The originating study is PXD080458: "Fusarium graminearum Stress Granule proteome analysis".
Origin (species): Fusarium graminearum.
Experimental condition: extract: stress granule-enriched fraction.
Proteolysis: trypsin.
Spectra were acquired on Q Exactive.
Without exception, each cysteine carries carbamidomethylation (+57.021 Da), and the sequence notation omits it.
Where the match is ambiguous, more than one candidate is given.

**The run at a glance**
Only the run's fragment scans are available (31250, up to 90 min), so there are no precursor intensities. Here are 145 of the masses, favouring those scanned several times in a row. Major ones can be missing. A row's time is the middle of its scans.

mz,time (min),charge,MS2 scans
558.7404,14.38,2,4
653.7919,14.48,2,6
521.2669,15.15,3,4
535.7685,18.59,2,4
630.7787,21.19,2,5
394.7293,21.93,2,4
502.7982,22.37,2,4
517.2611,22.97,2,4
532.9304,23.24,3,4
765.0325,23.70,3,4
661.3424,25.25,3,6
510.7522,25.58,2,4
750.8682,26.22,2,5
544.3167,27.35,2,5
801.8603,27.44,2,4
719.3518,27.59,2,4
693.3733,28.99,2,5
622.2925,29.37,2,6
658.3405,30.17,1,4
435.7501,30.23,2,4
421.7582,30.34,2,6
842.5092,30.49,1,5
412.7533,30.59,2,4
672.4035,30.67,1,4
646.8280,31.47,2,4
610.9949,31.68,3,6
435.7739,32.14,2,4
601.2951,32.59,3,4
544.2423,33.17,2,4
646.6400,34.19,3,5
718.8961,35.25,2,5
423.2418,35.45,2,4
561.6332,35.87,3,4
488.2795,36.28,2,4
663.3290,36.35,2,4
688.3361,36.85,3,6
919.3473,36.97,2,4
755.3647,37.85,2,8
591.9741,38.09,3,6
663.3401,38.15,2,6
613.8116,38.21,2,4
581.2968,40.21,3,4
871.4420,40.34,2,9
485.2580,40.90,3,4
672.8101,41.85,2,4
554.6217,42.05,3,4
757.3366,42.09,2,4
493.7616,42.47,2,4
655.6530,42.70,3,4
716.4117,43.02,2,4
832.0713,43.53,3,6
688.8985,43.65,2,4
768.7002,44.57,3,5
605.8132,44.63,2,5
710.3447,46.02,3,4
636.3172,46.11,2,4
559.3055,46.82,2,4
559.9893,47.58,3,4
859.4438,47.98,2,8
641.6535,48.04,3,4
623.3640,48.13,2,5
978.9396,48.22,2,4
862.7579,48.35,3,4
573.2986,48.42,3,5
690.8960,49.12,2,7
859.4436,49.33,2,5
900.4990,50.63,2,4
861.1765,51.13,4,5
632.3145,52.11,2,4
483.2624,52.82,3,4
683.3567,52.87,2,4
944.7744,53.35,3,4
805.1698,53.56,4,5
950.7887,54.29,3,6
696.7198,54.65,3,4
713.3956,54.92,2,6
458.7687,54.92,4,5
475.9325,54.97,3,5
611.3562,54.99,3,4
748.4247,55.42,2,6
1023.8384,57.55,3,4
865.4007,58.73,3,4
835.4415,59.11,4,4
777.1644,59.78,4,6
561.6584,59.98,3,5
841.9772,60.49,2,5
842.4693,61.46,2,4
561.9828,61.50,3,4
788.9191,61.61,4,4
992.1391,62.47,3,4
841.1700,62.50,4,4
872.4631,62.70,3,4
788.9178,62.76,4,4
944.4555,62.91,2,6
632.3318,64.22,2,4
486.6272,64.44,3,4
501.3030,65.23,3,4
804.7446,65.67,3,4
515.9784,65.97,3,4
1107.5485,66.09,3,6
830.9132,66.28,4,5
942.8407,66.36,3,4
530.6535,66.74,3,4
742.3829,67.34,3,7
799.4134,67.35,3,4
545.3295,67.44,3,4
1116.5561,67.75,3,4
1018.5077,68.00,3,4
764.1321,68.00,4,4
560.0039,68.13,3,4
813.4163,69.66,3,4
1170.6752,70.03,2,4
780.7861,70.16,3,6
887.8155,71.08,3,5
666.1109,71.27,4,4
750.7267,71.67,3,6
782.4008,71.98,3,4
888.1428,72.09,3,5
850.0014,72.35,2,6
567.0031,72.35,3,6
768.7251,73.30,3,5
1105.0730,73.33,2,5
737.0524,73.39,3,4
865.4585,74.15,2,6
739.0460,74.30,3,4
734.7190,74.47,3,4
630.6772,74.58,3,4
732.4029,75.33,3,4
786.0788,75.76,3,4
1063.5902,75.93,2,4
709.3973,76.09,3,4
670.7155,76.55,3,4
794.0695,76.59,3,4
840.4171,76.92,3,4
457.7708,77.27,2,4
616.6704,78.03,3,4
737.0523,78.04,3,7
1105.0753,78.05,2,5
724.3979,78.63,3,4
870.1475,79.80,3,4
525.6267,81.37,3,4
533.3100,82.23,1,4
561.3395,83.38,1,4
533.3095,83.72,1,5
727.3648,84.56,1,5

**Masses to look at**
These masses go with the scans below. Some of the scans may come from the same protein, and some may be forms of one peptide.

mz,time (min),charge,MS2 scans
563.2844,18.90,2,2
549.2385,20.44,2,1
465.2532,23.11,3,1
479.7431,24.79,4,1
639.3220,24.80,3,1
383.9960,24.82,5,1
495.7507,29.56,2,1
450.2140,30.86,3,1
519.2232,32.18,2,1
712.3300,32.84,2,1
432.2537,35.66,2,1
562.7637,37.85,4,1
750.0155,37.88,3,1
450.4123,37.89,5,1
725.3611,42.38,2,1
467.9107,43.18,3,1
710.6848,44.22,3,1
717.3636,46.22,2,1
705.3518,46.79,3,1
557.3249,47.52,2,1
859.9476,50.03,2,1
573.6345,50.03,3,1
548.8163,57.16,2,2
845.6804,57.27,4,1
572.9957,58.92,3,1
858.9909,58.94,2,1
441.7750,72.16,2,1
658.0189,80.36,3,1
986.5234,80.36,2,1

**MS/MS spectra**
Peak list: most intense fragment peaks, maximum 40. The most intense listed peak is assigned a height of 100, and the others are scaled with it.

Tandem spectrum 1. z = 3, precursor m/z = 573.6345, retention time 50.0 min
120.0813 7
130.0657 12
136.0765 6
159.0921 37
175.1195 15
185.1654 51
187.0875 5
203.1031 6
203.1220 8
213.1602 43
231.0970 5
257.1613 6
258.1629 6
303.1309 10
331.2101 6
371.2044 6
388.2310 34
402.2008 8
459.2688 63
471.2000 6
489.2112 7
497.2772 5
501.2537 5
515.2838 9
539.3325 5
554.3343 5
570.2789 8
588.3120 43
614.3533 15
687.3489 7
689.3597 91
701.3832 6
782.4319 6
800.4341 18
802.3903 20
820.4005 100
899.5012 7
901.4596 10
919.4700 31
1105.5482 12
Peptide candidates:
1. VLVSSGAWVMTEAGGVR	99%
Fragment assignments:
y1: 175.1195
y3: 331.2101
y4: 388.2310
y5: 459.2688
y6: 588.3120
y7: 689.3597
y8: 820.4005
y9: 919.4700
y10: 1105.5482
b2: 213.1602
b7: 614.3533
b8: 800.4341
b9: 899.5012
y2-NH3: 257.1613
y4-NH3: 371.2044
y8-H2O: 802.3903
y9-H2O: 901.4596
a2: 185.1654
internal TE-CO: 203.1031
internal TE: 231.0970
internal SSGA: 303.1309
immonium W: 159.0921

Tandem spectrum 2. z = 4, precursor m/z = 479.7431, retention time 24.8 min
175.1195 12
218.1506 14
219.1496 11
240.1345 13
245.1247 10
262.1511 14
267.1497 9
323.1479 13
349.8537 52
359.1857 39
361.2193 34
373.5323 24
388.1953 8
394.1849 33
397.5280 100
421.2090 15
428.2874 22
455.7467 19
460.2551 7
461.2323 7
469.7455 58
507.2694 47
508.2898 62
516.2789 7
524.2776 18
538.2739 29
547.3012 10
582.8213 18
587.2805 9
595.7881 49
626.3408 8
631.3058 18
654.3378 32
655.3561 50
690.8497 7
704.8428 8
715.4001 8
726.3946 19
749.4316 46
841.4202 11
Peptide candidates:
1. RPSARPESGHDAFFVSR	99%
Fragment assignments:
y1: 175.1195
y2: 262.1511
y3: 361.2193
y4: 508.2898
y5: 655.3561
y6: 726.3946
y7: 841.4202
y7^2: 421.2090
b9^2: 469.7455
b10^2: 538.2739
b10^3: 359.1857
b11^2: 595.7881
b11^3: 397.5280
b12^2: 631.3058
b13^2: 704.8428
y2-NH3: 245.1247
b9-NH3^2: 461.2323
Probable co-eluting peptide: HGQALFVASEKPSHPIAK, 4+, precursor 480.01. Ions: y2 218.1506, b3 323.1479, b4 394.1849, y4 428.2874, b5 507.2694, b6 654.3378, y7 749.4316

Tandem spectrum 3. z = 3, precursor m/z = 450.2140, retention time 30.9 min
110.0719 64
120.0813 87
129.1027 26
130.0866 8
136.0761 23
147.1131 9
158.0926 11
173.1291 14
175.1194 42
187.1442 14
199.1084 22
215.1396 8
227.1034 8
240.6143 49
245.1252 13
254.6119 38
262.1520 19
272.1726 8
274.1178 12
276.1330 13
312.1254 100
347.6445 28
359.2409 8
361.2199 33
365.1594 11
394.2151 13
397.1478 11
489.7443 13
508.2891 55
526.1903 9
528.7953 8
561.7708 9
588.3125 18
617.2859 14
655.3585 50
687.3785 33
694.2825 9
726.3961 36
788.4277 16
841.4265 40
Against scan 2, this peptide measures about 567.32 Da lighter. Recurring here: scan 2's y1, y2, y3, y4, y5, y6 and y7. Moved by the same mass, divided by the ion's charge: that scan's b10^2 to 254.6119 (b5^2 here), b11^2 to 312.1254 (b6^2 here), b12^2 to 347.6445 (b7^2 here).
Peptide candidates:
1. PESGHDAFFVSR	99%
Fragment assignments:
y1: 175.1194
y2: 262.1520
y3: 361.2199
y4: 508.2891
y5: 655.3585
y6: 726.3961
y7: 841.4265
y8^2: 489.7443
y10^2: 561.7708
b2: 227.1034
b5^2: 254.6119
b6^2: 312.1254
b7: 694.2825
b7^2: 347.6445
y1-NH3: 158.0926
y2-NH3: 245.1252
y11-H2O^2: 617.2859
a2: 199.1084
internal FFV: 394.2151
internal SGHD: 397.1478
immonium H: 110.0719
immonium F: 120.0813

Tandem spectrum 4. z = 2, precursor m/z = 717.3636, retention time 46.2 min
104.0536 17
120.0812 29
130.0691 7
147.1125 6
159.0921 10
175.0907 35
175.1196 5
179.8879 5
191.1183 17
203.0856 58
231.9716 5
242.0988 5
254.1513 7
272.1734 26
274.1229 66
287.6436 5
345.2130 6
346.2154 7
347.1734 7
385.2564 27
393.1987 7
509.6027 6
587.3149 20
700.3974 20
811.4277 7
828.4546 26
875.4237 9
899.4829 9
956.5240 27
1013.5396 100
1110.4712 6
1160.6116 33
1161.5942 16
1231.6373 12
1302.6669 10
Peptide candidates:
1. MAAFGGAQLSDLPR	99%
Fragment assignments:
y1: 175.1196
y2: 272.1734
y3: 385.2564
y5: 587.3149
y6: 700.3974
y7: 828.4546
y8: 899.4829
y9: 956.5240
y10: 1013.5396
y11: 1160.6116
y12: 1231.6373
y13: 1302.6669
b2: 203.0856
b3: 274.1229
y7-NH3: 811.4277
a2: 175.0907
internal AAFG: 347.1734
immonium M: 104.0536
immonium F: 120.0812

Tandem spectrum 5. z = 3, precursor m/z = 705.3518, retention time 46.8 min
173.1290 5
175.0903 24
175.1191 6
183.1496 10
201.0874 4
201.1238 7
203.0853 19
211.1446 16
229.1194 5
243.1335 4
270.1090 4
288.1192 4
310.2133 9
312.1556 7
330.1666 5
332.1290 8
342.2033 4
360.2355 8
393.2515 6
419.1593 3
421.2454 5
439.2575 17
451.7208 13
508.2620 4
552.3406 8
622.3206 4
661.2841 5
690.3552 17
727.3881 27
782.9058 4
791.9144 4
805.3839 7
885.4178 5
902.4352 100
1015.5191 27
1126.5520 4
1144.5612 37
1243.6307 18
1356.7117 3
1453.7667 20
Peptide candidates:
1. MAESLEPLVELPDNSEGKR	99%
Fragment assignments:
y1: 175.1191
y3: 360.2355
y6: 690.3552
y7: 805.3839
y8: 902.4352
y8^2: 451.7208
y9: 1015.5191
y9^2: 508.2620
y10: 1144.5612
y11: 1243.6307
y11^2: 622.3206
y12: 1356.7117
y13: 1453.7667
y13^2: 727.3881
y14^2: 791.9144
b2: 203.0853
b3: 332.1290
b4: 419.1593
b6: 661.2841
y8-NH3: 885.4178
y10-H2O: 1126.5520
y14-H2O^2: 782.9058
a2: 175.0903
internal SL-CO: 173.1290
internal PL-CO: 183.1496
internal AE: 201.0874
internal SL: 201.1238
internal PL: 211.1446
internal VE: 229.1194
internal LE: 243.1335
internal AES-H2O: 270.1090
internal AES: 288.1192
internal PLV: 310.2133
internal ESL-H2O: 312.1556
internal ESL: 330.1666
internal LVE: 342.2033
internal EPLV: 439.2575
internal PLVEL: 552.3406

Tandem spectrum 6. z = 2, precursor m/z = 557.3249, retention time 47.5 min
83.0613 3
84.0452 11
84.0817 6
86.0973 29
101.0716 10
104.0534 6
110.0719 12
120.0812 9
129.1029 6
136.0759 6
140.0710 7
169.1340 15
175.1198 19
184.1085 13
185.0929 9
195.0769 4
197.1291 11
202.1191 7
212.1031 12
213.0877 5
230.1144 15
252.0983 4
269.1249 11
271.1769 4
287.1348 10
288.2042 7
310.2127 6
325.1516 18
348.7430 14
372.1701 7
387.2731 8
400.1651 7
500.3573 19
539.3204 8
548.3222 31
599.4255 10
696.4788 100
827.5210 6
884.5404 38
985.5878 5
Peptide candidates:
1. QTGMPVLVLR	99%
Fragment assignments:
y1: 175.1198
y2: 288.2042
y3: 387.2731
y4: 500.3573
y5: 599.4255
y6: 696.4788
y6^2: 348.7430
y7: 827.5210
y8: 884.5404
y9: 985.5878
b2: 230.1144
b3: 287.1348
y2-NH3: 271.1769
b2-H2O: 212.1031
b2-NH3: 213.0877
b3-H2O: 269.1249
b4-H2O: 400.1651
a1: 101.0716
a2: 202.1191
prec-H2O^2: 548.3222
internal PV-CO: 169.1340
internal PV: 197.1291
internal PVL: 310.2127
immonium Q-NH3: 84.0452
immonium L/I: 86.0973
immonium M: 104.0534

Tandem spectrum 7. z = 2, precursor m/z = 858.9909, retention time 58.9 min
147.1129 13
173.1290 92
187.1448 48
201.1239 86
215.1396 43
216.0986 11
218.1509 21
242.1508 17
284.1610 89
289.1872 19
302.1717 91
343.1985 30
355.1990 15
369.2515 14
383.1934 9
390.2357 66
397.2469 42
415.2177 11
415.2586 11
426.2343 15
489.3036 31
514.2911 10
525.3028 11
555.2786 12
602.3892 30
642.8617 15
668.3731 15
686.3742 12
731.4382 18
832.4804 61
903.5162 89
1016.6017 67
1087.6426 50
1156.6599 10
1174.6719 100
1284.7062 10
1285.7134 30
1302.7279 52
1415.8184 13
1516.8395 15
Peptide candidates:
1. TVTLQSALATELVTAAK	99%
Fragment assignments:
y1: 147.1129
y2: 218.1509
y3: 289.1872
y4: 390.2357
y5: 489.3036
y6: 602.3892
y7: 731.4382
y8: 832.4804
y9: 903.5162
y10: 1016.6017
y11: 1087.6426
y12: 1174.6719
y13: 1302.7279
y14: 1415.8184
b2: 201.1239
b3: 302.1717
b4: 415.2586
y12-H2O: 1156.6599
y13-H2O: 1284.7062
y13-NH3: 1285.7134
y13-H2O^2: 642.8617
b3-H2O: 284.1610
b4-H2O: 397.2469
b5-H2O: 525.3028
a2: 173.1290
internal TL-CO: 187.1448
internal TL: 215.1396
internal QS: 216.0986
internal LQ: 242.1508
internal TLQ: 343.1985
internal LATE: 415.2177

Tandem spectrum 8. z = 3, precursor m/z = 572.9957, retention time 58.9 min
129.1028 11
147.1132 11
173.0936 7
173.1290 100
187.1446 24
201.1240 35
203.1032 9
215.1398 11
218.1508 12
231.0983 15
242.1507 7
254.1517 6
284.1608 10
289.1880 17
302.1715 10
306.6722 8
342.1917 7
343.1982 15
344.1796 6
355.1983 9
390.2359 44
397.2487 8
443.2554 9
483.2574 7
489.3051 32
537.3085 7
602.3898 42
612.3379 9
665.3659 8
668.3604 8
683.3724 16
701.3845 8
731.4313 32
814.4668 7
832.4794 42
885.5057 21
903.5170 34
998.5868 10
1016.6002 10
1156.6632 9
The same neutral mass as scan 7, in a different charge state and at about the same time. Shared peaks include that scan's y3, y4, y5, y6, y7, y8, y9 and y10.
Peptide candidates:
1. TVTLQSALATELVTAAK	99%
Fragment assignments:
y1: 147.1132
y2: 218.1508
y3: 289.1880
y4: 390.2359
y5: 489.3051
y6: 602.3898
y7: 731.4313
y8: 832.4794
y9: 903.5170
y10: 1016.6002
b2: 201.1240
b3: 302.1715
b7: 701.3845
b8: 814.4668
b9: 885.5057
y1-H2O: 129.1028
y9-H2O^2: 443.2554
y10-H2O: 998.5868
y12-H2O: 1156.6632
b3-H2O: 284.1608
b4-H2O: 397.2487
b6-H2O: 612.3379
b7-H2O: 683.3724
a2: 173.1290
internal AT: 173.0936
internal TL-CO: 187.1446
internal TE-CO: 203.1032
internal TL: 215.1398
internal TE: 231.0983
internal LQ: 242.1507
internal TLQ: 343.1982
internal TEL: 344.1796

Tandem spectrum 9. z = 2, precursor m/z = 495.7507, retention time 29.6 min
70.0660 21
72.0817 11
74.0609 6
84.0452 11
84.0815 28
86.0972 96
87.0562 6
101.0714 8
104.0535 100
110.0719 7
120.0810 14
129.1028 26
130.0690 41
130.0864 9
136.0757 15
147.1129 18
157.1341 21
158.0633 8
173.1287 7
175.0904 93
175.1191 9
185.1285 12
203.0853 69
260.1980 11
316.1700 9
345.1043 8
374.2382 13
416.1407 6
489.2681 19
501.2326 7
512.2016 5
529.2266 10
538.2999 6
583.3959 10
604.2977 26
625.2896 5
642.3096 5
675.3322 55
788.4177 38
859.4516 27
Peptide candidates:
1. MALADDNLK	99%
Fragment assignments:
y1: 147.1129
y2: 260.1980
y3: 374.2382
y4: 489.2681
y5: 604.2977
y6: 675.3322
y7: 788.4177
y8: 859.4516
b2: 203.0853
b3: 316.1700
y1-H2O: 129.1028
y1-NH3: 130.0864
a2: 175.0904
internal AL-CO: 157.1341
internal AL: 185.1285
internal DDN: 345.1043
internal ADDN: 416.1407
immonium K-NH3: 84.0815
immonium L/I: 86.0972
immonium N: 87.0562
immonium M: 104.0535

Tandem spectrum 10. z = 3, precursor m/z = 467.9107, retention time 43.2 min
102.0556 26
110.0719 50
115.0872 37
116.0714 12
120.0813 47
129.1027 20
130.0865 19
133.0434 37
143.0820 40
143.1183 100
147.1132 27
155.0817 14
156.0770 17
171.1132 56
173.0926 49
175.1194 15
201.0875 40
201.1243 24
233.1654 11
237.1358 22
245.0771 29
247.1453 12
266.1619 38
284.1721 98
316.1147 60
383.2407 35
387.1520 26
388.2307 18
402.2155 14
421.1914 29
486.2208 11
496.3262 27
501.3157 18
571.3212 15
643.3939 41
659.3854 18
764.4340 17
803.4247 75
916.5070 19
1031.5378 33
Peptide candidates:
1. VAAEDICFLVHK	99%
Fragment assignments:
y1: 147.1132
y2: 284.1721
y3: 383.2407
y4: 496.3262
y5: 643.3939
y6: 803.4247
y6^2: 402.2155
y7: 916.5070
y8: 1031.5378
b2: 171.1132
b5: 486.2208
y1-H2O: 129.1027
y1-NH3: 130.0865
y2-H2O: 266.1619
a2: 143.1183
internal AA-CO: 115.0872
internal AA: 143.0820
internal AE-CO: 173.0926
internal AE: 201.0875
internal VH: 237.1358
internal ED: 245.0771
internal AED: 316.1147
internal AAED: 387.1520
internal ICF: 421.1914
immonium E: 102.0556
immonium H: 110.0719
immonium F: 120.0813
immonium C(cam): 133.0434

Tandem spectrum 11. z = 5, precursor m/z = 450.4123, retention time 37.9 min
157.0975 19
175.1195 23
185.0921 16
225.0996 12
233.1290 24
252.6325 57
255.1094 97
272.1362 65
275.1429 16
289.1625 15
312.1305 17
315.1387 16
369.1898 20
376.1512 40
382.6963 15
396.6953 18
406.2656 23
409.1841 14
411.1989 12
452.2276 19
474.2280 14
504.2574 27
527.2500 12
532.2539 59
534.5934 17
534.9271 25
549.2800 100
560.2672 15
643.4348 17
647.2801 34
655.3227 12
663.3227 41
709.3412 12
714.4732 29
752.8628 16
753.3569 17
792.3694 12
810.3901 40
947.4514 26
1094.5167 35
Peptide candidates:
1. DRPYDPSSHVFHFNPYNR	99%
Fragment assignments:
y1: 175.1195
y2: 289.1625
y3: 452.2276
y4: 549.2800
y4^2: 275.1429
y5: 663.3227
y6: 810.3901
y7: 947.4514
y7^2: 474.2280
y8: 1094.5167
y11^2: 709.3412
y12^2: 752.8628
y13^3: 534.5934
b2: 272.1362
b3: 369.1898
b4: 532.2539
b5: 647.2801
b2-NH3: 255.1094
b5-H2O^2: 315.1387
a4: 504.2574
internal PS-CO: 157.0975
internal PS: 185.0921
internal SH: 225.0996
internal SSH: 312.1305
internal PYD: 376.1512
internal PSSH: 409.1841
internal SSHV: 411.1989
internal PSSHVF: 655.3227
y13^3 13C: 534.9271

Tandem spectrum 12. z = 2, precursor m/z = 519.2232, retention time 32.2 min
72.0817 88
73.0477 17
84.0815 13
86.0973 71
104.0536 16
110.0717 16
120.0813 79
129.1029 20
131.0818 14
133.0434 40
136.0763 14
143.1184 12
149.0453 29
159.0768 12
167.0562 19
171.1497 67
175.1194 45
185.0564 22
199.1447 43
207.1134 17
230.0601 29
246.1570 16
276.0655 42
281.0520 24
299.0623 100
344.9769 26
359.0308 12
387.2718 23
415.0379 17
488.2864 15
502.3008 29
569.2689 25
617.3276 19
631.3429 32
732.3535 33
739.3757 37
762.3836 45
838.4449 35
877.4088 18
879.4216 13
Peptide candidates:
1. CDMEDIVR	99%
Fragment assignments:
y1: 175.1194
y3: 387.2718
y4: 502.3008
y5: 631.3429
y6: 762.3836
y7: 877.4088
b2: 276.0655
a1: 133.0434
immonium V: 72.0817
immonium L/I: 86.0973
immonium M: 104.0536

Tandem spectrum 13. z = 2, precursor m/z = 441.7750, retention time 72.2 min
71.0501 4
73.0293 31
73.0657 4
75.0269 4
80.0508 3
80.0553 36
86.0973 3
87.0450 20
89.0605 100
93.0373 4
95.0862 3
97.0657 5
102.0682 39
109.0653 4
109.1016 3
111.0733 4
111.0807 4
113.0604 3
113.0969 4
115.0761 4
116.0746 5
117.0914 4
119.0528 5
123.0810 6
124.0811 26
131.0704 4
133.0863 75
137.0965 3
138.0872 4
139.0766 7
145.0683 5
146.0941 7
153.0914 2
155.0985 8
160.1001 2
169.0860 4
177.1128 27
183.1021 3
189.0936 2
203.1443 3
Peptide candidates: none found

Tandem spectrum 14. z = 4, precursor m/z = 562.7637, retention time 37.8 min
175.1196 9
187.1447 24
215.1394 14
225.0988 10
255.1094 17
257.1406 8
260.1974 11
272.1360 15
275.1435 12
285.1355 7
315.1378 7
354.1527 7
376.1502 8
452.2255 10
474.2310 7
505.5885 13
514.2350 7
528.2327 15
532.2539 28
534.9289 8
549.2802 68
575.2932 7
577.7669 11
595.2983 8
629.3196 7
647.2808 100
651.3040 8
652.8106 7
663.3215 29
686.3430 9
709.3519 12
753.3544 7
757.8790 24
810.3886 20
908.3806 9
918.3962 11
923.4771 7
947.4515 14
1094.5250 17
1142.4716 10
Same neutral mass as scan 11, in a different charge state and at about the same time. The peaks in common include scan 11's y3, y4, y4^2, y5, y6, y7, y7^2 and y8.
Peptide candidates:
1. DRPYDPSSHVFHFNPYNR	99%
Fragment assignments:
y1: 175.1196
y3: 452.2255
y4: 549.2802
y4^2: 275.1435
y5: 663.3215
y6: 810.3886
y7: 947.4515
y7^2: 474.2310
y8: 1094.5250
b2: 272.1360
b4: 532.2539
b5: 647.2808
b8: 918.3962
b9^2: 528.2327
b10^2: 577.7669
b11^2: 651.3040
b2-NH3: 255.1094
b5-H2O^2: 315.1378
internal SH: 225.0988
internal FH-CO: 257.1406
internal FH: 285.1355
internal PYD: 376.1502

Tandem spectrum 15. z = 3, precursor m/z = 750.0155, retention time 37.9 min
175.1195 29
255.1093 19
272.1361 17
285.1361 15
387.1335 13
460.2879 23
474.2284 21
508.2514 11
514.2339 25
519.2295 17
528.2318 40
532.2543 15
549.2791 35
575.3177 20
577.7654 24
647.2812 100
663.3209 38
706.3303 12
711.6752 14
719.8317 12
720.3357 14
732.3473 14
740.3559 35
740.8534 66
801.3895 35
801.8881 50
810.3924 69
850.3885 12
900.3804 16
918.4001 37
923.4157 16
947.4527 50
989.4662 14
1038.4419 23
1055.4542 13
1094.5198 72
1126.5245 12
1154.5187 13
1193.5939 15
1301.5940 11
The same neutral mass as scan 11, at another charge and at about the same time. Recurring here: scan 11's b5, y1, y4, y5, y6, y7, y7^2 and y8.
Peptide candidates:
1. DRPYDPSSHVFHFNPYNR	99%
Fragment assignments:
y1: 175.1195
y4: 549.2791
y5: 663.3209
y6: 810.3924
y7: 947.4527
y7^2: 474.2284
y8: 1094.5198
y9: 1193.5939
y13^2: 801.3895
y17^3: 711.6752
b2: 272.1361
b4: 532.2543
b5: 647.2812
b8: 918.4001
b9: 1055.4542
b9^2: 528.2318
b10: 1154.5187
b10^2: 577.7654
b11: 1301.5940
b12^2: 719.8317
b14^2: 850.3885
b2-NH3: 255.1093
b8-H2O: 900.3804
b9-NH3: 1038.4419
b9-H2O^2: 519.2295
a10: 1126.5245
internal FH: 285.1361
internal PSSHV: 508.2514
b12^2 13C: 720.3357
y13^2 13C: 801.8881

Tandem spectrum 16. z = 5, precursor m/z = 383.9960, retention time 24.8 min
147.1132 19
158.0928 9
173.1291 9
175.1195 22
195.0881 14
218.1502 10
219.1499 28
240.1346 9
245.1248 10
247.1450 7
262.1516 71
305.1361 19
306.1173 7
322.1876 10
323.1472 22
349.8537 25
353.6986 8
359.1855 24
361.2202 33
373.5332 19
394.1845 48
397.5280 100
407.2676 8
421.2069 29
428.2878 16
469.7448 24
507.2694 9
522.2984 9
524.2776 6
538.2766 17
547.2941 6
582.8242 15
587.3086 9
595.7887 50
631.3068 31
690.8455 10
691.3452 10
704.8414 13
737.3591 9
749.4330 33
The same neutral mass as scan 2, in a different charge state and at about the same time. Shared peaks include that scan's b10^3, b11^2, b11^3, b12^2, b13^2, y1, y2 and y3.
Peptide candidates:
1. RPSARPESGHDAFFVSR	99%
Fragment assignments:
y1: 175.1195
y2: 262.1516
y3: 361.2202
b9^2: 469.7448
b10^2: 538.2766
b10^3: 359.1855
b11^2: 595.7887
b11^3: 397.5280
b12^2: 631.3068
b13^2: 704.8414
y1-NH3: 158.0928
y2-NH3: 245.1248
internal FV-CO: 219.1499
internal FV: 247.1450
Probable co-eluting peptide: HGQALFVASEKPSHPIAK, 5+, precursor 384.21. Ions: y1 147.1132, b2 195.0881, y2 218.1502, b3 323.1472, b4 394.1845, y4 428.2878, b5 507.2694, y7 749.4330

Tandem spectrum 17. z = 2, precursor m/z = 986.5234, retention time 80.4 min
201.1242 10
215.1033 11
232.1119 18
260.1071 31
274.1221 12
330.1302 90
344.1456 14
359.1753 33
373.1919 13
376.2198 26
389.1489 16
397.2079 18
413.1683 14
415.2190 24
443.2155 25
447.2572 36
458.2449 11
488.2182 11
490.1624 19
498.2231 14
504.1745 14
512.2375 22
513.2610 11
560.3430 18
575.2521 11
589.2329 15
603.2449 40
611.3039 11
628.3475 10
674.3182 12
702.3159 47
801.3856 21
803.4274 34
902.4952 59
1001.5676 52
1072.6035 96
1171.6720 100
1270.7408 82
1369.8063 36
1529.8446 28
Peptide candidates:
1. VDDICVVVAVVNEIASAAK	99%
Fragment assignments:
y4: 376.2198
y5: 447.2572
y6: 560.3430
y8: 803.4274
y9: 902.4952
y10: 1001.5676
y11: 1072.6035
y12: 1171.6720
y13: 1270.7408
y14: 1369.8063
y15: 1529.8446
b2: 215.1033
b3: 330.1302
b4: 443.2155
b5: 603.2449
b6: 702.3159
b7: 801.3856
y2-NH3: 201.1242
a4: 415.2190
a5: 575.2521
a6: 674.3182
internal CV-CO: 232.1119
internal CV: 260.1071
internal IC: 274.1221
internal DDI: 344.1456
internal CVV: 359.1753
internal ICV: 373.1919
internal DIC: 389.1489
internal CVVV: 458.2449
internal DICV: 488.2182
internal DDIC: 504.1745

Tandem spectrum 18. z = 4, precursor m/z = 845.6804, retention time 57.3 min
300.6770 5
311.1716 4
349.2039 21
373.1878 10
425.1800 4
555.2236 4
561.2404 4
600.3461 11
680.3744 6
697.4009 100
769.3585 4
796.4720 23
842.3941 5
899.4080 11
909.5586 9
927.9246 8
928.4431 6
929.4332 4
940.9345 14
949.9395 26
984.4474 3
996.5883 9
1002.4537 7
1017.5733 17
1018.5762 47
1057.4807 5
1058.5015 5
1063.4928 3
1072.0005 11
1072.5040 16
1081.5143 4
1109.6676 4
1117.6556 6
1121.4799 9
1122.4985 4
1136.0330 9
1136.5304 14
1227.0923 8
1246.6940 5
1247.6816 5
Peptide candidates:
1. LN[+0.9840]GVHTYSEPQTHAFNTPFQLSLVPPSVAAR	80%
Fragment assignments:
y6: 600.3461
y6^2: 300.6770
y7: 697.4009
y7^2: 349.2039
y8: 796.4720
y9: 909.5586
y10: 996.5883
y11: 1109.6676
b9: 1002.4537
b15^2: 842.3941
b16^2: 899.4080
b17^2: 949.9395
b19^2: 1072.0005
b20^2: 1136.0330
y7-NH3: 680.3744
b7-NH3: 769.3585
b9-H2O: 984.4474
b17-H2O^2: 940.9345
b19-NH3^2: 1063.4928
b22-H2O^2: 1227.0923
internal PFQ: 373.1878
b19^2 13C: 1072.5040
b20^2 13C: 1136.5304

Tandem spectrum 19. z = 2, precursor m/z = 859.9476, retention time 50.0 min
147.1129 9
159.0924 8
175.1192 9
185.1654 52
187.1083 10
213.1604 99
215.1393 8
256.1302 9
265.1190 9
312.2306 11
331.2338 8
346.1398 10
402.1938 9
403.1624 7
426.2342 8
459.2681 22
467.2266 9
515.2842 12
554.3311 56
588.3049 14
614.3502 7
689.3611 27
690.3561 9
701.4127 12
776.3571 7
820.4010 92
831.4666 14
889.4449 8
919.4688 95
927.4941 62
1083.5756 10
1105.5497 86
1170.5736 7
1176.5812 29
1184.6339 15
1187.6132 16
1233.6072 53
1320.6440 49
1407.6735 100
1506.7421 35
The same neutral mass as scan 1, in a different charge state and at about the same time. Recurring here: that scan's b2, b7, y1, y5, y7, y8, y9 and y10.
Peptide candidates:
1. VLVSSGAWVMTEAGGVR	99%
Fragment assignments:
y1: 175.1192
y5: 459.2681
y7: 689.3611
y8: 820.4010
y9: 919.4688
y10: 1105.5497
y11: 1176.5812
y12: 1233.6072
y13: 1320.6440
y14: 1407.6735
y15: 1506.7421
b2: 213.1604
b3: 312.2306
b7: 614.3502
y8-NH3^2: 402.1938
a2: 185.1654
internal VS: 187.1083
immonium W: 159.0924

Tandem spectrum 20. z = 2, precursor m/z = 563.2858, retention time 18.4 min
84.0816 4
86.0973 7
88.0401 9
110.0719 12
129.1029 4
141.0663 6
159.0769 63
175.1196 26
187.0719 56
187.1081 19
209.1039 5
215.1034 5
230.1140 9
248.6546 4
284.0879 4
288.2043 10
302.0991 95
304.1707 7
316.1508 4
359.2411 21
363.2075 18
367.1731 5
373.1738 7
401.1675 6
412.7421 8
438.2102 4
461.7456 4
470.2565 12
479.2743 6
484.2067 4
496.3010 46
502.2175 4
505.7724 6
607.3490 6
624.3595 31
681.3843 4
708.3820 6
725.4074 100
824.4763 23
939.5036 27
Peptide candidates:
1. DADVTQHALR	99%
Fragment assignments:
y1: 175.1196
y2: 288.2043
y3: 359.2411
y4: 496.3010
y5: 624.3595
y6: 725.4074
y6^2: 363.2075
y7: 824.4763
y7^2: 412.7421
y8: 939.5036
y8^2: 470.2565
y9^2: 505.7724
b2: 187.0719
b3: 302.0991
b4: 401.1675
b5: 502.2175
y4-NH3: 479.2743
y5-NH3^2: 304.1707
y6-NH3: 708.3820
y8-NH3^2: 461.7456
b3-H2O: 284.0879
b5-H2O: 484.2067
a1: 88.0401
a2: 159.0769
a4: 373.1738
internal DV-CO: 187.1081
internal HA: 209.1039
internal DV: 215.1034
internal TQ: 230.1140
internal DVT: 316.1508
internal TQH: 367.1731
internal TQHA: 438.2102
immonium L/I: 86.0973
immonium H: 110.0719

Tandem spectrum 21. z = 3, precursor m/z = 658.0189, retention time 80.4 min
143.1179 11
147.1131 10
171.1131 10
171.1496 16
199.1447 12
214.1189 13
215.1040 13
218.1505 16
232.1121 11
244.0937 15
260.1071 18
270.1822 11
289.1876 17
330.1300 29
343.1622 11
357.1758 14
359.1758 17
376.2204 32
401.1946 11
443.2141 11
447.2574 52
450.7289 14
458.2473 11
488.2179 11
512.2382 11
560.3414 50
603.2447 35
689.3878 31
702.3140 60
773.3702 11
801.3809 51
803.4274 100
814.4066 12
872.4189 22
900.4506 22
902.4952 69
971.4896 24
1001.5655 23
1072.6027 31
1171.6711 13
Same neutral mass as scan 17, in a different charge state and at about the same time. Recurring here: scan 17's y4, y5, y6, y8, y9, y10, y11 and y12.
Peptide candidates:
1. VDDICVVVAVVNEIASAAK	99%
Fragment assignments:
y1: 147.1131
y2: 218.1505
y3: 289.1876
y4: 376.2204
y5: 447.2574
y6: 560.3414
y7: 689.3878
y8: 803.4274
y9: 902.4952
y10: 1001.5655
y11: 1072.6027
y12: 1171.6711
b2: 215.1040
b3: 330.1300
b4: 443.2141
b5: 603.2447
b6: 702.3140
b7: 801.3809
b8: 900.4506
b9: 971.4896
internal VA-CO: 143.1179
internal VA: 171.1131
internal VV-CO: 171.1496
internal VV: 199.1447
internal VN: 214.1189
internal CV-CO: 232.1121
internal NE: 244.0937
internal CV: 260.1071
internal VVA: 270.1822
internal VNE: 343.1622
internal NEI: 357.1758
internal CVV: 359.1758
internal CVVV: 458.2473
internal DICV: 488.2179

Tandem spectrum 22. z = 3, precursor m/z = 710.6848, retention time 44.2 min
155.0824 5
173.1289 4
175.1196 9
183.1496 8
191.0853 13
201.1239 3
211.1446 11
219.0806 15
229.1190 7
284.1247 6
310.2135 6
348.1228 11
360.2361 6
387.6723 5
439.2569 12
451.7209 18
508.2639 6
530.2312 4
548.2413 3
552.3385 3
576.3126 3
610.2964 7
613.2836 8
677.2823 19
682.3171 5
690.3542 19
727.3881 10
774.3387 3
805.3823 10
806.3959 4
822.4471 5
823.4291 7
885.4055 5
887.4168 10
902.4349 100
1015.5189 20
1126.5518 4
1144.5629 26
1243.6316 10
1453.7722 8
Relative to scan 5, the neutral mass is about 16.00 Da heavier. Shared peaks include that scan's y8, y8^2, y9, y9^2, y10, y11, y13 and y13^2. Shifted by that mass: scan 5's b2 to 219.0806, b3 to 348.1228, b6 to 677.2823.
Peptide candidates:
1. M[+15.9949]AESLEPLVELPDNSEGKR	99%
Fragment assignments:
y1: 175.1196
y3: 360.2361
y5: 576.3126
y6: 690.3542
y7: 805.3823
y8: 902.4349
y8^2: 451.7209
y9: 1015.5189
y9^2: 508.2639
y10: 1144.5629
y11: 1243.6316
y13: 1453.7722
y13^2: 727.3881
b2: 219.0806
b3: 348.1228
b5: 548.2413
b6: 677.2823
b7: 774.3387
b8: 887.4168
y8-NH3: 885.4055
y10-H2O: 1126.5518
b2-CH4SO: 155.0824
b3-CH4SO: 284.1247
b5-H2O: 530.2312
b6-CH4SO: 613.2836
a2: 191.0853
internal SL-CO: 173.1289
internal PL-CO: 183.1496
internal SL: 201.1239
internal PL: 211.1446
internal VE: 229.1190
internal PLV: 310.2135
internal EPLV: 439.2569
internal PLVEL: 552.3385

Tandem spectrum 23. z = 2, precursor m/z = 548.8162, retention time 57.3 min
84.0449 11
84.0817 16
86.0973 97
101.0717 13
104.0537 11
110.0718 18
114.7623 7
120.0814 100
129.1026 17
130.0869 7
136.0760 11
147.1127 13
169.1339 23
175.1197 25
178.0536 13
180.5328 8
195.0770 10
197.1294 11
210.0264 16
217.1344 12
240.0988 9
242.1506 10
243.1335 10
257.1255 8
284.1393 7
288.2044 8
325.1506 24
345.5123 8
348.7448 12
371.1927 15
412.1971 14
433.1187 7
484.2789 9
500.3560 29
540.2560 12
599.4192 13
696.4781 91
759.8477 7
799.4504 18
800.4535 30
Compared with scan 6, the neutral mass is about 17.02 Da lighter. The peaks in common include that scan's y1, y2, y4, y5, y6 and y6^2.
Peptide candidates:
1. [-17.0265]-QTGMPVLVLR	90%
Fragment assignments:
y1: 175.1197
y2: 288.2044
y4: 500.3560
y5: 599.4192
y6: 696.4781
y6^2: 348.7448
b2-H2O: 195.0770
a1: 84.0449
immonium L/I: 86.0973
immonium Q: 101.0717
immonium M: 104.0537

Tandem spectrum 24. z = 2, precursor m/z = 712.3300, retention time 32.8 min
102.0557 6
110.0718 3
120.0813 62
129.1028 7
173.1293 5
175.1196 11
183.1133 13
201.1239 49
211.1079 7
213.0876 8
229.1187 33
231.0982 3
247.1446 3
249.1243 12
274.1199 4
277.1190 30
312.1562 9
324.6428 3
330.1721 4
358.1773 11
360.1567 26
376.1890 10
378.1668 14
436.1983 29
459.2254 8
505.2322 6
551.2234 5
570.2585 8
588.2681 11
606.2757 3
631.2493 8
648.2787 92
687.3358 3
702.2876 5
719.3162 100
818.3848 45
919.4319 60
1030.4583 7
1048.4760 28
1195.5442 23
Peptide candidates:
1. EVFETVAPDCTR	99%
Fragment assignments:
y1: 175.1196
y3: 436.1983
y4: 551.2234
y5: 648.2787
y6: 719.3162
y7: 818.3848
y8: 919.4319
y9: 1048.4760
y10: 1195.5442
b2: 229.1187
b3: 376.1890
b4: 505.2322
b5: 606.2757
y5-NH3: 631.2493
y6-NH3: 702.2876
y9-H2O: 1030.4583
b2-H2O: 211.1079
b3-H2O: 358.1773
b5-H2O: 588.2681
b6-H2O: 687.3358
a1: 102.0557
a2: 201.1239
internal PD: 213.0876
internal ET: 231.0982
internal VF: 247.1446
internal FE-CO: 249.1243
internal FE: 277.1190
internal FET-H2O: 360.1567
internal FET: 378.1668
immonium F: 120.0813

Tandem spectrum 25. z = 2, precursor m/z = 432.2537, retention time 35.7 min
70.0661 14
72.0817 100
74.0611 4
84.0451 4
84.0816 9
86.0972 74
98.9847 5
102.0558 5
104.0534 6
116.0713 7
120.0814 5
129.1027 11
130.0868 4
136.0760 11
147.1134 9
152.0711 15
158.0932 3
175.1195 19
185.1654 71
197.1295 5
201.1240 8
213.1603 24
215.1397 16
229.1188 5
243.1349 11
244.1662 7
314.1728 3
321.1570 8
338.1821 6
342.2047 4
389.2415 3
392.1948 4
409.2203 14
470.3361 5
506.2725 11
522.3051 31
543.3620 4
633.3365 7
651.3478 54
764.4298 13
Peptide candidates:
1. VLELAYR	99%
Fragment assignments:
y1: 175.1195
y2: 338.1821
y3: 409.2203
y4: 522.3051
y5: 651.3478
y6: 764.4298
b2: 213.1603
b3: 342.2047
y1-NH3: 158.0932
y2-NH3: 321.1570
y3-NH3: 392.1948
y5-H2O: 633.3365
a2: 185.1654
internal LE-CO: 215.1397
internal LE: 243.1349
internal ELA: 314.1728
immonium V: 72.0817
immonium E-H2O: 84.0451
immonium L/I: 86.0972
immonium E: 102.0558
immonium Y: 136.0760

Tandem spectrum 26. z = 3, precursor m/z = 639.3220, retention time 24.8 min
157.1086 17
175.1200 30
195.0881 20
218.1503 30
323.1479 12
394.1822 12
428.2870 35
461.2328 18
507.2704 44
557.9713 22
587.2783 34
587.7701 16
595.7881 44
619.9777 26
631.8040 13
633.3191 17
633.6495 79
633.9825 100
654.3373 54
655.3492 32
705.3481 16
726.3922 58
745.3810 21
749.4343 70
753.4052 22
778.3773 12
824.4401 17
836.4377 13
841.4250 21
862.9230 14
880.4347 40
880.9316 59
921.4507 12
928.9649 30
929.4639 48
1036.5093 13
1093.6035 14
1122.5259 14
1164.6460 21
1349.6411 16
The same neutral mass as scan 2, at another charge and at about the same time. Shared peaks include scan 2's b11^2, y1, y5, y6 and y7.
Peptide candidates:
1. RPSARPESGHDAFFVSR	90%
Fragment assignments:
y1: 175.1200
y5: 655.3492
y6: 726.3922
y7: 841.4250
y10: 1122.5259
y16^2: 880.4347
b11^2: 595.7881
b14^2: 778.3773
y1-H2O: 157.1086
b9-NH3: 921.4507
b9-NH3^2: 461.2328
b11-NH3^2: 587.2783
b16-NH3^2: 862.9230
prec-H2O^3: 633.3191
prec-NH3^3: 633.6495
prec-NH3^3 13C: 633.9825
y16^2 13C: 880.9316
Probable co-eluting peptide: HGQALFVASEKPSHPIAK, 3+, precursor 639.68. Ions: b2 195.0881, y2 218.1503, b3 323.1479, b4 394.1822, y4 428.2870, b5 507.2704, b6 654.3373, y7 749.4343, b7 753.4052, b8 824.4401, y10 1093.6035, y11 1164.6460

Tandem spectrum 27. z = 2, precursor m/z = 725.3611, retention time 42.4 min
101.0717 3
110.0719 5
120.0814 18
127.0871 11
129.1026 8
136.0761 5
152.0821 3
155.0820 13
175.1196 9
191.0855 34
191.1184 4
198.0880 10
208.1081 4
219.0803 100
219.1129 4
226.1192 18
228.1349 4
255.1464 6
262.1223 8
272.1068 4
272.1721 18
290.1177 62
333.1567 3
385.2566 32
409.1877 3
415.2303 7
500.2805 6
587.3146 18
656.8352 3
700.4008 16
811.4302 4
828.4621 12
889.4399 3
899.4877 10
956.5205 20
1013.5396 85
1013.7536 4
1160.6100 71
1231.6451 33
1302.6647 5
Against scan 4, the neutral mass is about 15.99 Da heavier. The peaks in common include that scan's y5, y6, y7, y8, y9, y10, y11 and y12. Shifted by that mass: scan 4's b2 to 219.0803, b3 to 290.1177.
Peptide candidates:
1. M[+15.9949]AAFGGAQLSDLPR	99%
Fragment assignments:
y1: 175.1196
y2: 272.1721
y3: 385.2566
y4: 500.2805
y5: 587.3146
y6: 700.4008
y7: 828.4621
y8: 899.4877
y9: 956.5205
y10: 1013.5396
y11: 1160.6100
y12: 1231.6451
b2: 219.0803
b3: 290.1177
y2-NH3: 255.1464
y7-NH3: 811.4302
b2-CH4SO: 155.0820
b3-CH4SO: 226.1192
b3-H2O: 272.1068
a2: 191.0855
a3: 262.1223
internal AF-CO: 191.1184
internal AF: 219.1129
internal AFGG: 333.1567
immonium Q: 101.0717
immonium F: 120.0814

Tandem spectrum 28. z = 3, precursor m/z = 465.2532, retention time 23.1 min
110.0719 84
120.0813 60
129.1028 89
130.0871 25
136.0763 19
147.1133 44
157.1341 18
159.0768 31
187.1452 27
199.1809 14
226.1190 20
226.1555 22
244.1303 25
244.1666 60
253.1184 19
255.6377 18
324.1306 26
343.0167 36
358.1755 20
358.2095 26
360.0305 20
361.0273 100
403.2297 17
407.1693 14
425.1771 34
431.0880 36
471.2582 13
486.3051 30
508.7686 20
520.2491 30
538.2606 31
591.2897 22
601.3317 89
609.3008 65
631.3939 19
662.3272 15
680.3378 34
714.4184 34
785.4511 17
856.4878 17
Peptide candidates:
1. DAHTLAALDKNPK	99%
Fragment assignments:
y1: 147.1133
y2: 244.1666
y3: 358.2095
y4: 486.3051
y5: 601.3317
y6: 714.4184
y7: 785.4511
y8: 856.4878
y11^3: 403.2297
b3: 324.1306
b4: 425.1771
b5: 538.2606
b6: 609.3008
b7: 680.3378
y1-H2O: 129.1028
y1-NH3: 130.0871
y2-H2O: 226.1555
b4-H2O: 407.1693
b5-H2O: 520.2491
b6-H2O: 591.2897
b7-H2O: 662.3272
a2: 159.0768
internal DK: 244.1303
internal DKN: 358.1755
internal LDKN: 471.2582
immonium H: 110.0719

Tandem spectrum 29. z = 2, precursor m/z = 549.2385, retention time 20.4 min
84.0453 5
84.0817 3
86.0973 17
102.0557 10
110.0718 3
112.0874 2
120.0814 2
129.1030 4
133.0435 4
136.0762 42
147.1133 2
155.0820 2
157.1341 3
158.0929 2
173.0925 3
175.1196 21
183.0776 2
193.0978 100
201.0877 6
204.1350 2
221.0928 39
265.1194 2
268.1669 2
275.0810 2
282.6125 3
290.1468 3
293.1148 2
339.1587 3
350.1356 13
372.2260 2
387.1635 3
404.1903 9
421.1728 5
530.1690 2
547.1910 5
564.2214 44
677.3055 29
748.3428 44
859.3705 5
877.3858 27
Peptide candidates:
1. GYEAICNDR	99%
Fragment assignments:
y1: 175.1196
y2: 290.1468
y3: 404.1903
y4: 564.2214
y4^2: 282.6125
y5: 677.3055
y5^2: 339.1587
y6: 748.3428
y7: 877.3858
b2: 221.0928
b3: 350.1356
b4: 421.1728
y1-NH3: 158.0929
y3-NH3: 387.1635
y4-NH3: 547.1910
y7-H2O: 859.3705
a2: 193.0978
internal EA-CO: 173.0925
internal EA-H2O: 183.0776
internal EA: 201.0877
internal YE-CO: 265.1194
internal CN: 275.0810
internal YE: 293.1148
immonium E-H2O: 84.0453
immonium L/I: 86.0973
immonium E: 102.0557
immonium R-NH3: 112.0874
immonium C(cam): 133.0435
immonium Y: 136.0762

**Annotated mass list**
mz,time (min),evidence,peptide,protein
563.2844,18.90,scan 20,DADVTQHALR,Protein phosphatase (I1RNM8)
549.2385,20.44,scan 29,GYEAICNDR,Protein phosphatase (I1RNM8)
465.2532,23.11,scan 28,DAHTLAALDKNPK,NAD-dependent epimerase/dehydratase domain-containing protein (A0A679NTN5)
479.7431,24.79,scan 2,RPSARPESGHDAFFVSR,Protein phosphatase (I1RNM8)
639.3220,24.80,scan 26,RPSARPESGHDAFFVSR,Protein phosphatase (I1RNM8)
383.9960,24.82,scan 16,RPSARPESGHDAFFVSR,Protein phosphatase (I1RNM8)
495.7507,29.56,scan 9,MALADDNLK,NAD-dependent epimerase/dehydratase domain-containing protein (A0A679NTN5)
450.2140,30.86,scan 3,PESGHDAFFVSR,Protein phosphatase (I1RNM8)
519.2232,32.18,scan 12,CDMEDIVR,NAD-dependent epimerase/dehydratase domain-containing protein (A0A679NTN5)
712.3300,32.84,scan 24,EVFETVAPDCTR,NAD-dependent epimerase/dehydratase domain-containing protein (A0A679NTN5)
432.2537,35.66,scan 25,VLELAYR,NAD-dependent epimerase/dehydratase domain-containing protein (A0A679NTN5)
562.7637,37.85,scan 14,DRPYDPSSHVFHFNPYNR,Protein phosphatase (I1RNM8)
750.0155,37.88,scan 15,DRPYDPSSHVFHFNPYNR,Protein phosphatase (I1RNM8)
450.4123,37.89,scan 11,DRPYDPSSHVFHFNPYNR,Protein phosphatase (I1RNM8)
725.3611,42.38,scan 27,M[+15.9949]AAFGGAQLSDLPR,Protein phosphatase (I1RNM8)
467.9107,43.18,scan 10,VAAEDICFLVHK,NAD-dependent epimerase/dehydratase domain-containing protein (A0A679NTN5)
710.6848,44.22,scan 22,M[+15.9949]AESLEPLVELPDNSEGKR,Protein phosphatase (I1RNM8)
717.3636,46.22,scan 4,MAAFGGAQLSDLPR,Protein phosphatase (I1RNM8)
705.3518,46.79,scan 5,MAESLEPLVELPDNSEGKR,Protein phosphatase (I1RNM8)
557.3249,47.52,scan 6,QTGMPVLVLR,NAD-dependent epimerase/dehydratase domain-containing protein (A0A679NTN5)
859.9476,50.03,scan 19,VLVSSGAWVMTEAGGVR,Protein phosphatase (I1RNM8)
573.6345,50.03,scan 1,VLVSSGAWVMTEAGGVR,Protein phosphatase (I1RNM8)
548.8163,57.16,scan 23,[-17.0265]-QTGMPVLVLR,NAD-dependent epimerase/dehydratase domain-containing protein (A0A679NTN5)
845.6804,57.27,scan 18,LN[+0.9840]GVHTYSEPQTHAFNTPFQLSLVPPSVAAR (uncertain),"Protein phosphatase (I1RNM8), if the peptide is right"
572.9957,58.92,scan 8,TVTLQSALATELVTAAK,Protein phosphatase (I1RNM8)
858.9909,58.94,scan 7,TVTLQSALATELVTAAK,Protein phosphatase (I1RNM8)
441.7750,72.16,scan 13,no label,-
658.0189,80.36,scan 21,VDDICVVVAVVNEIASAAK,Protein phosphatase (I1RNM8)
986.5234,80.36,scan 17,VDDICVVVAVVNEIASAAK,Protein phosphatase (I1RNM8)

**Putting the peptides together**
- Scans 1, 2, 3, 4, 5, 7, 8, 11, 14, 15, 16, 17, 19, 20, 21, 22, 26, 27 and 29: 10 peptides of Protein phosphatase (FG05611.1, I1RNM8, Gibberella zeae). These scans cover residues 65-82, 90-106, 166-174, 240-263, 291-343 and 373-391 of its 394 residues. Scan 18 may belong here too.
- Scans 6, 9, 10, 12, 23, 24, 25 and 28: 7 peptides of NAD-dependent epimerase/dehydratase domain-containing protein (FUG_LOCUS55098, A0A679NTN5, Gibberella zeae). These scans cover residues 149-170, 186-201, 203-210 and 238-262 of its 333 residues.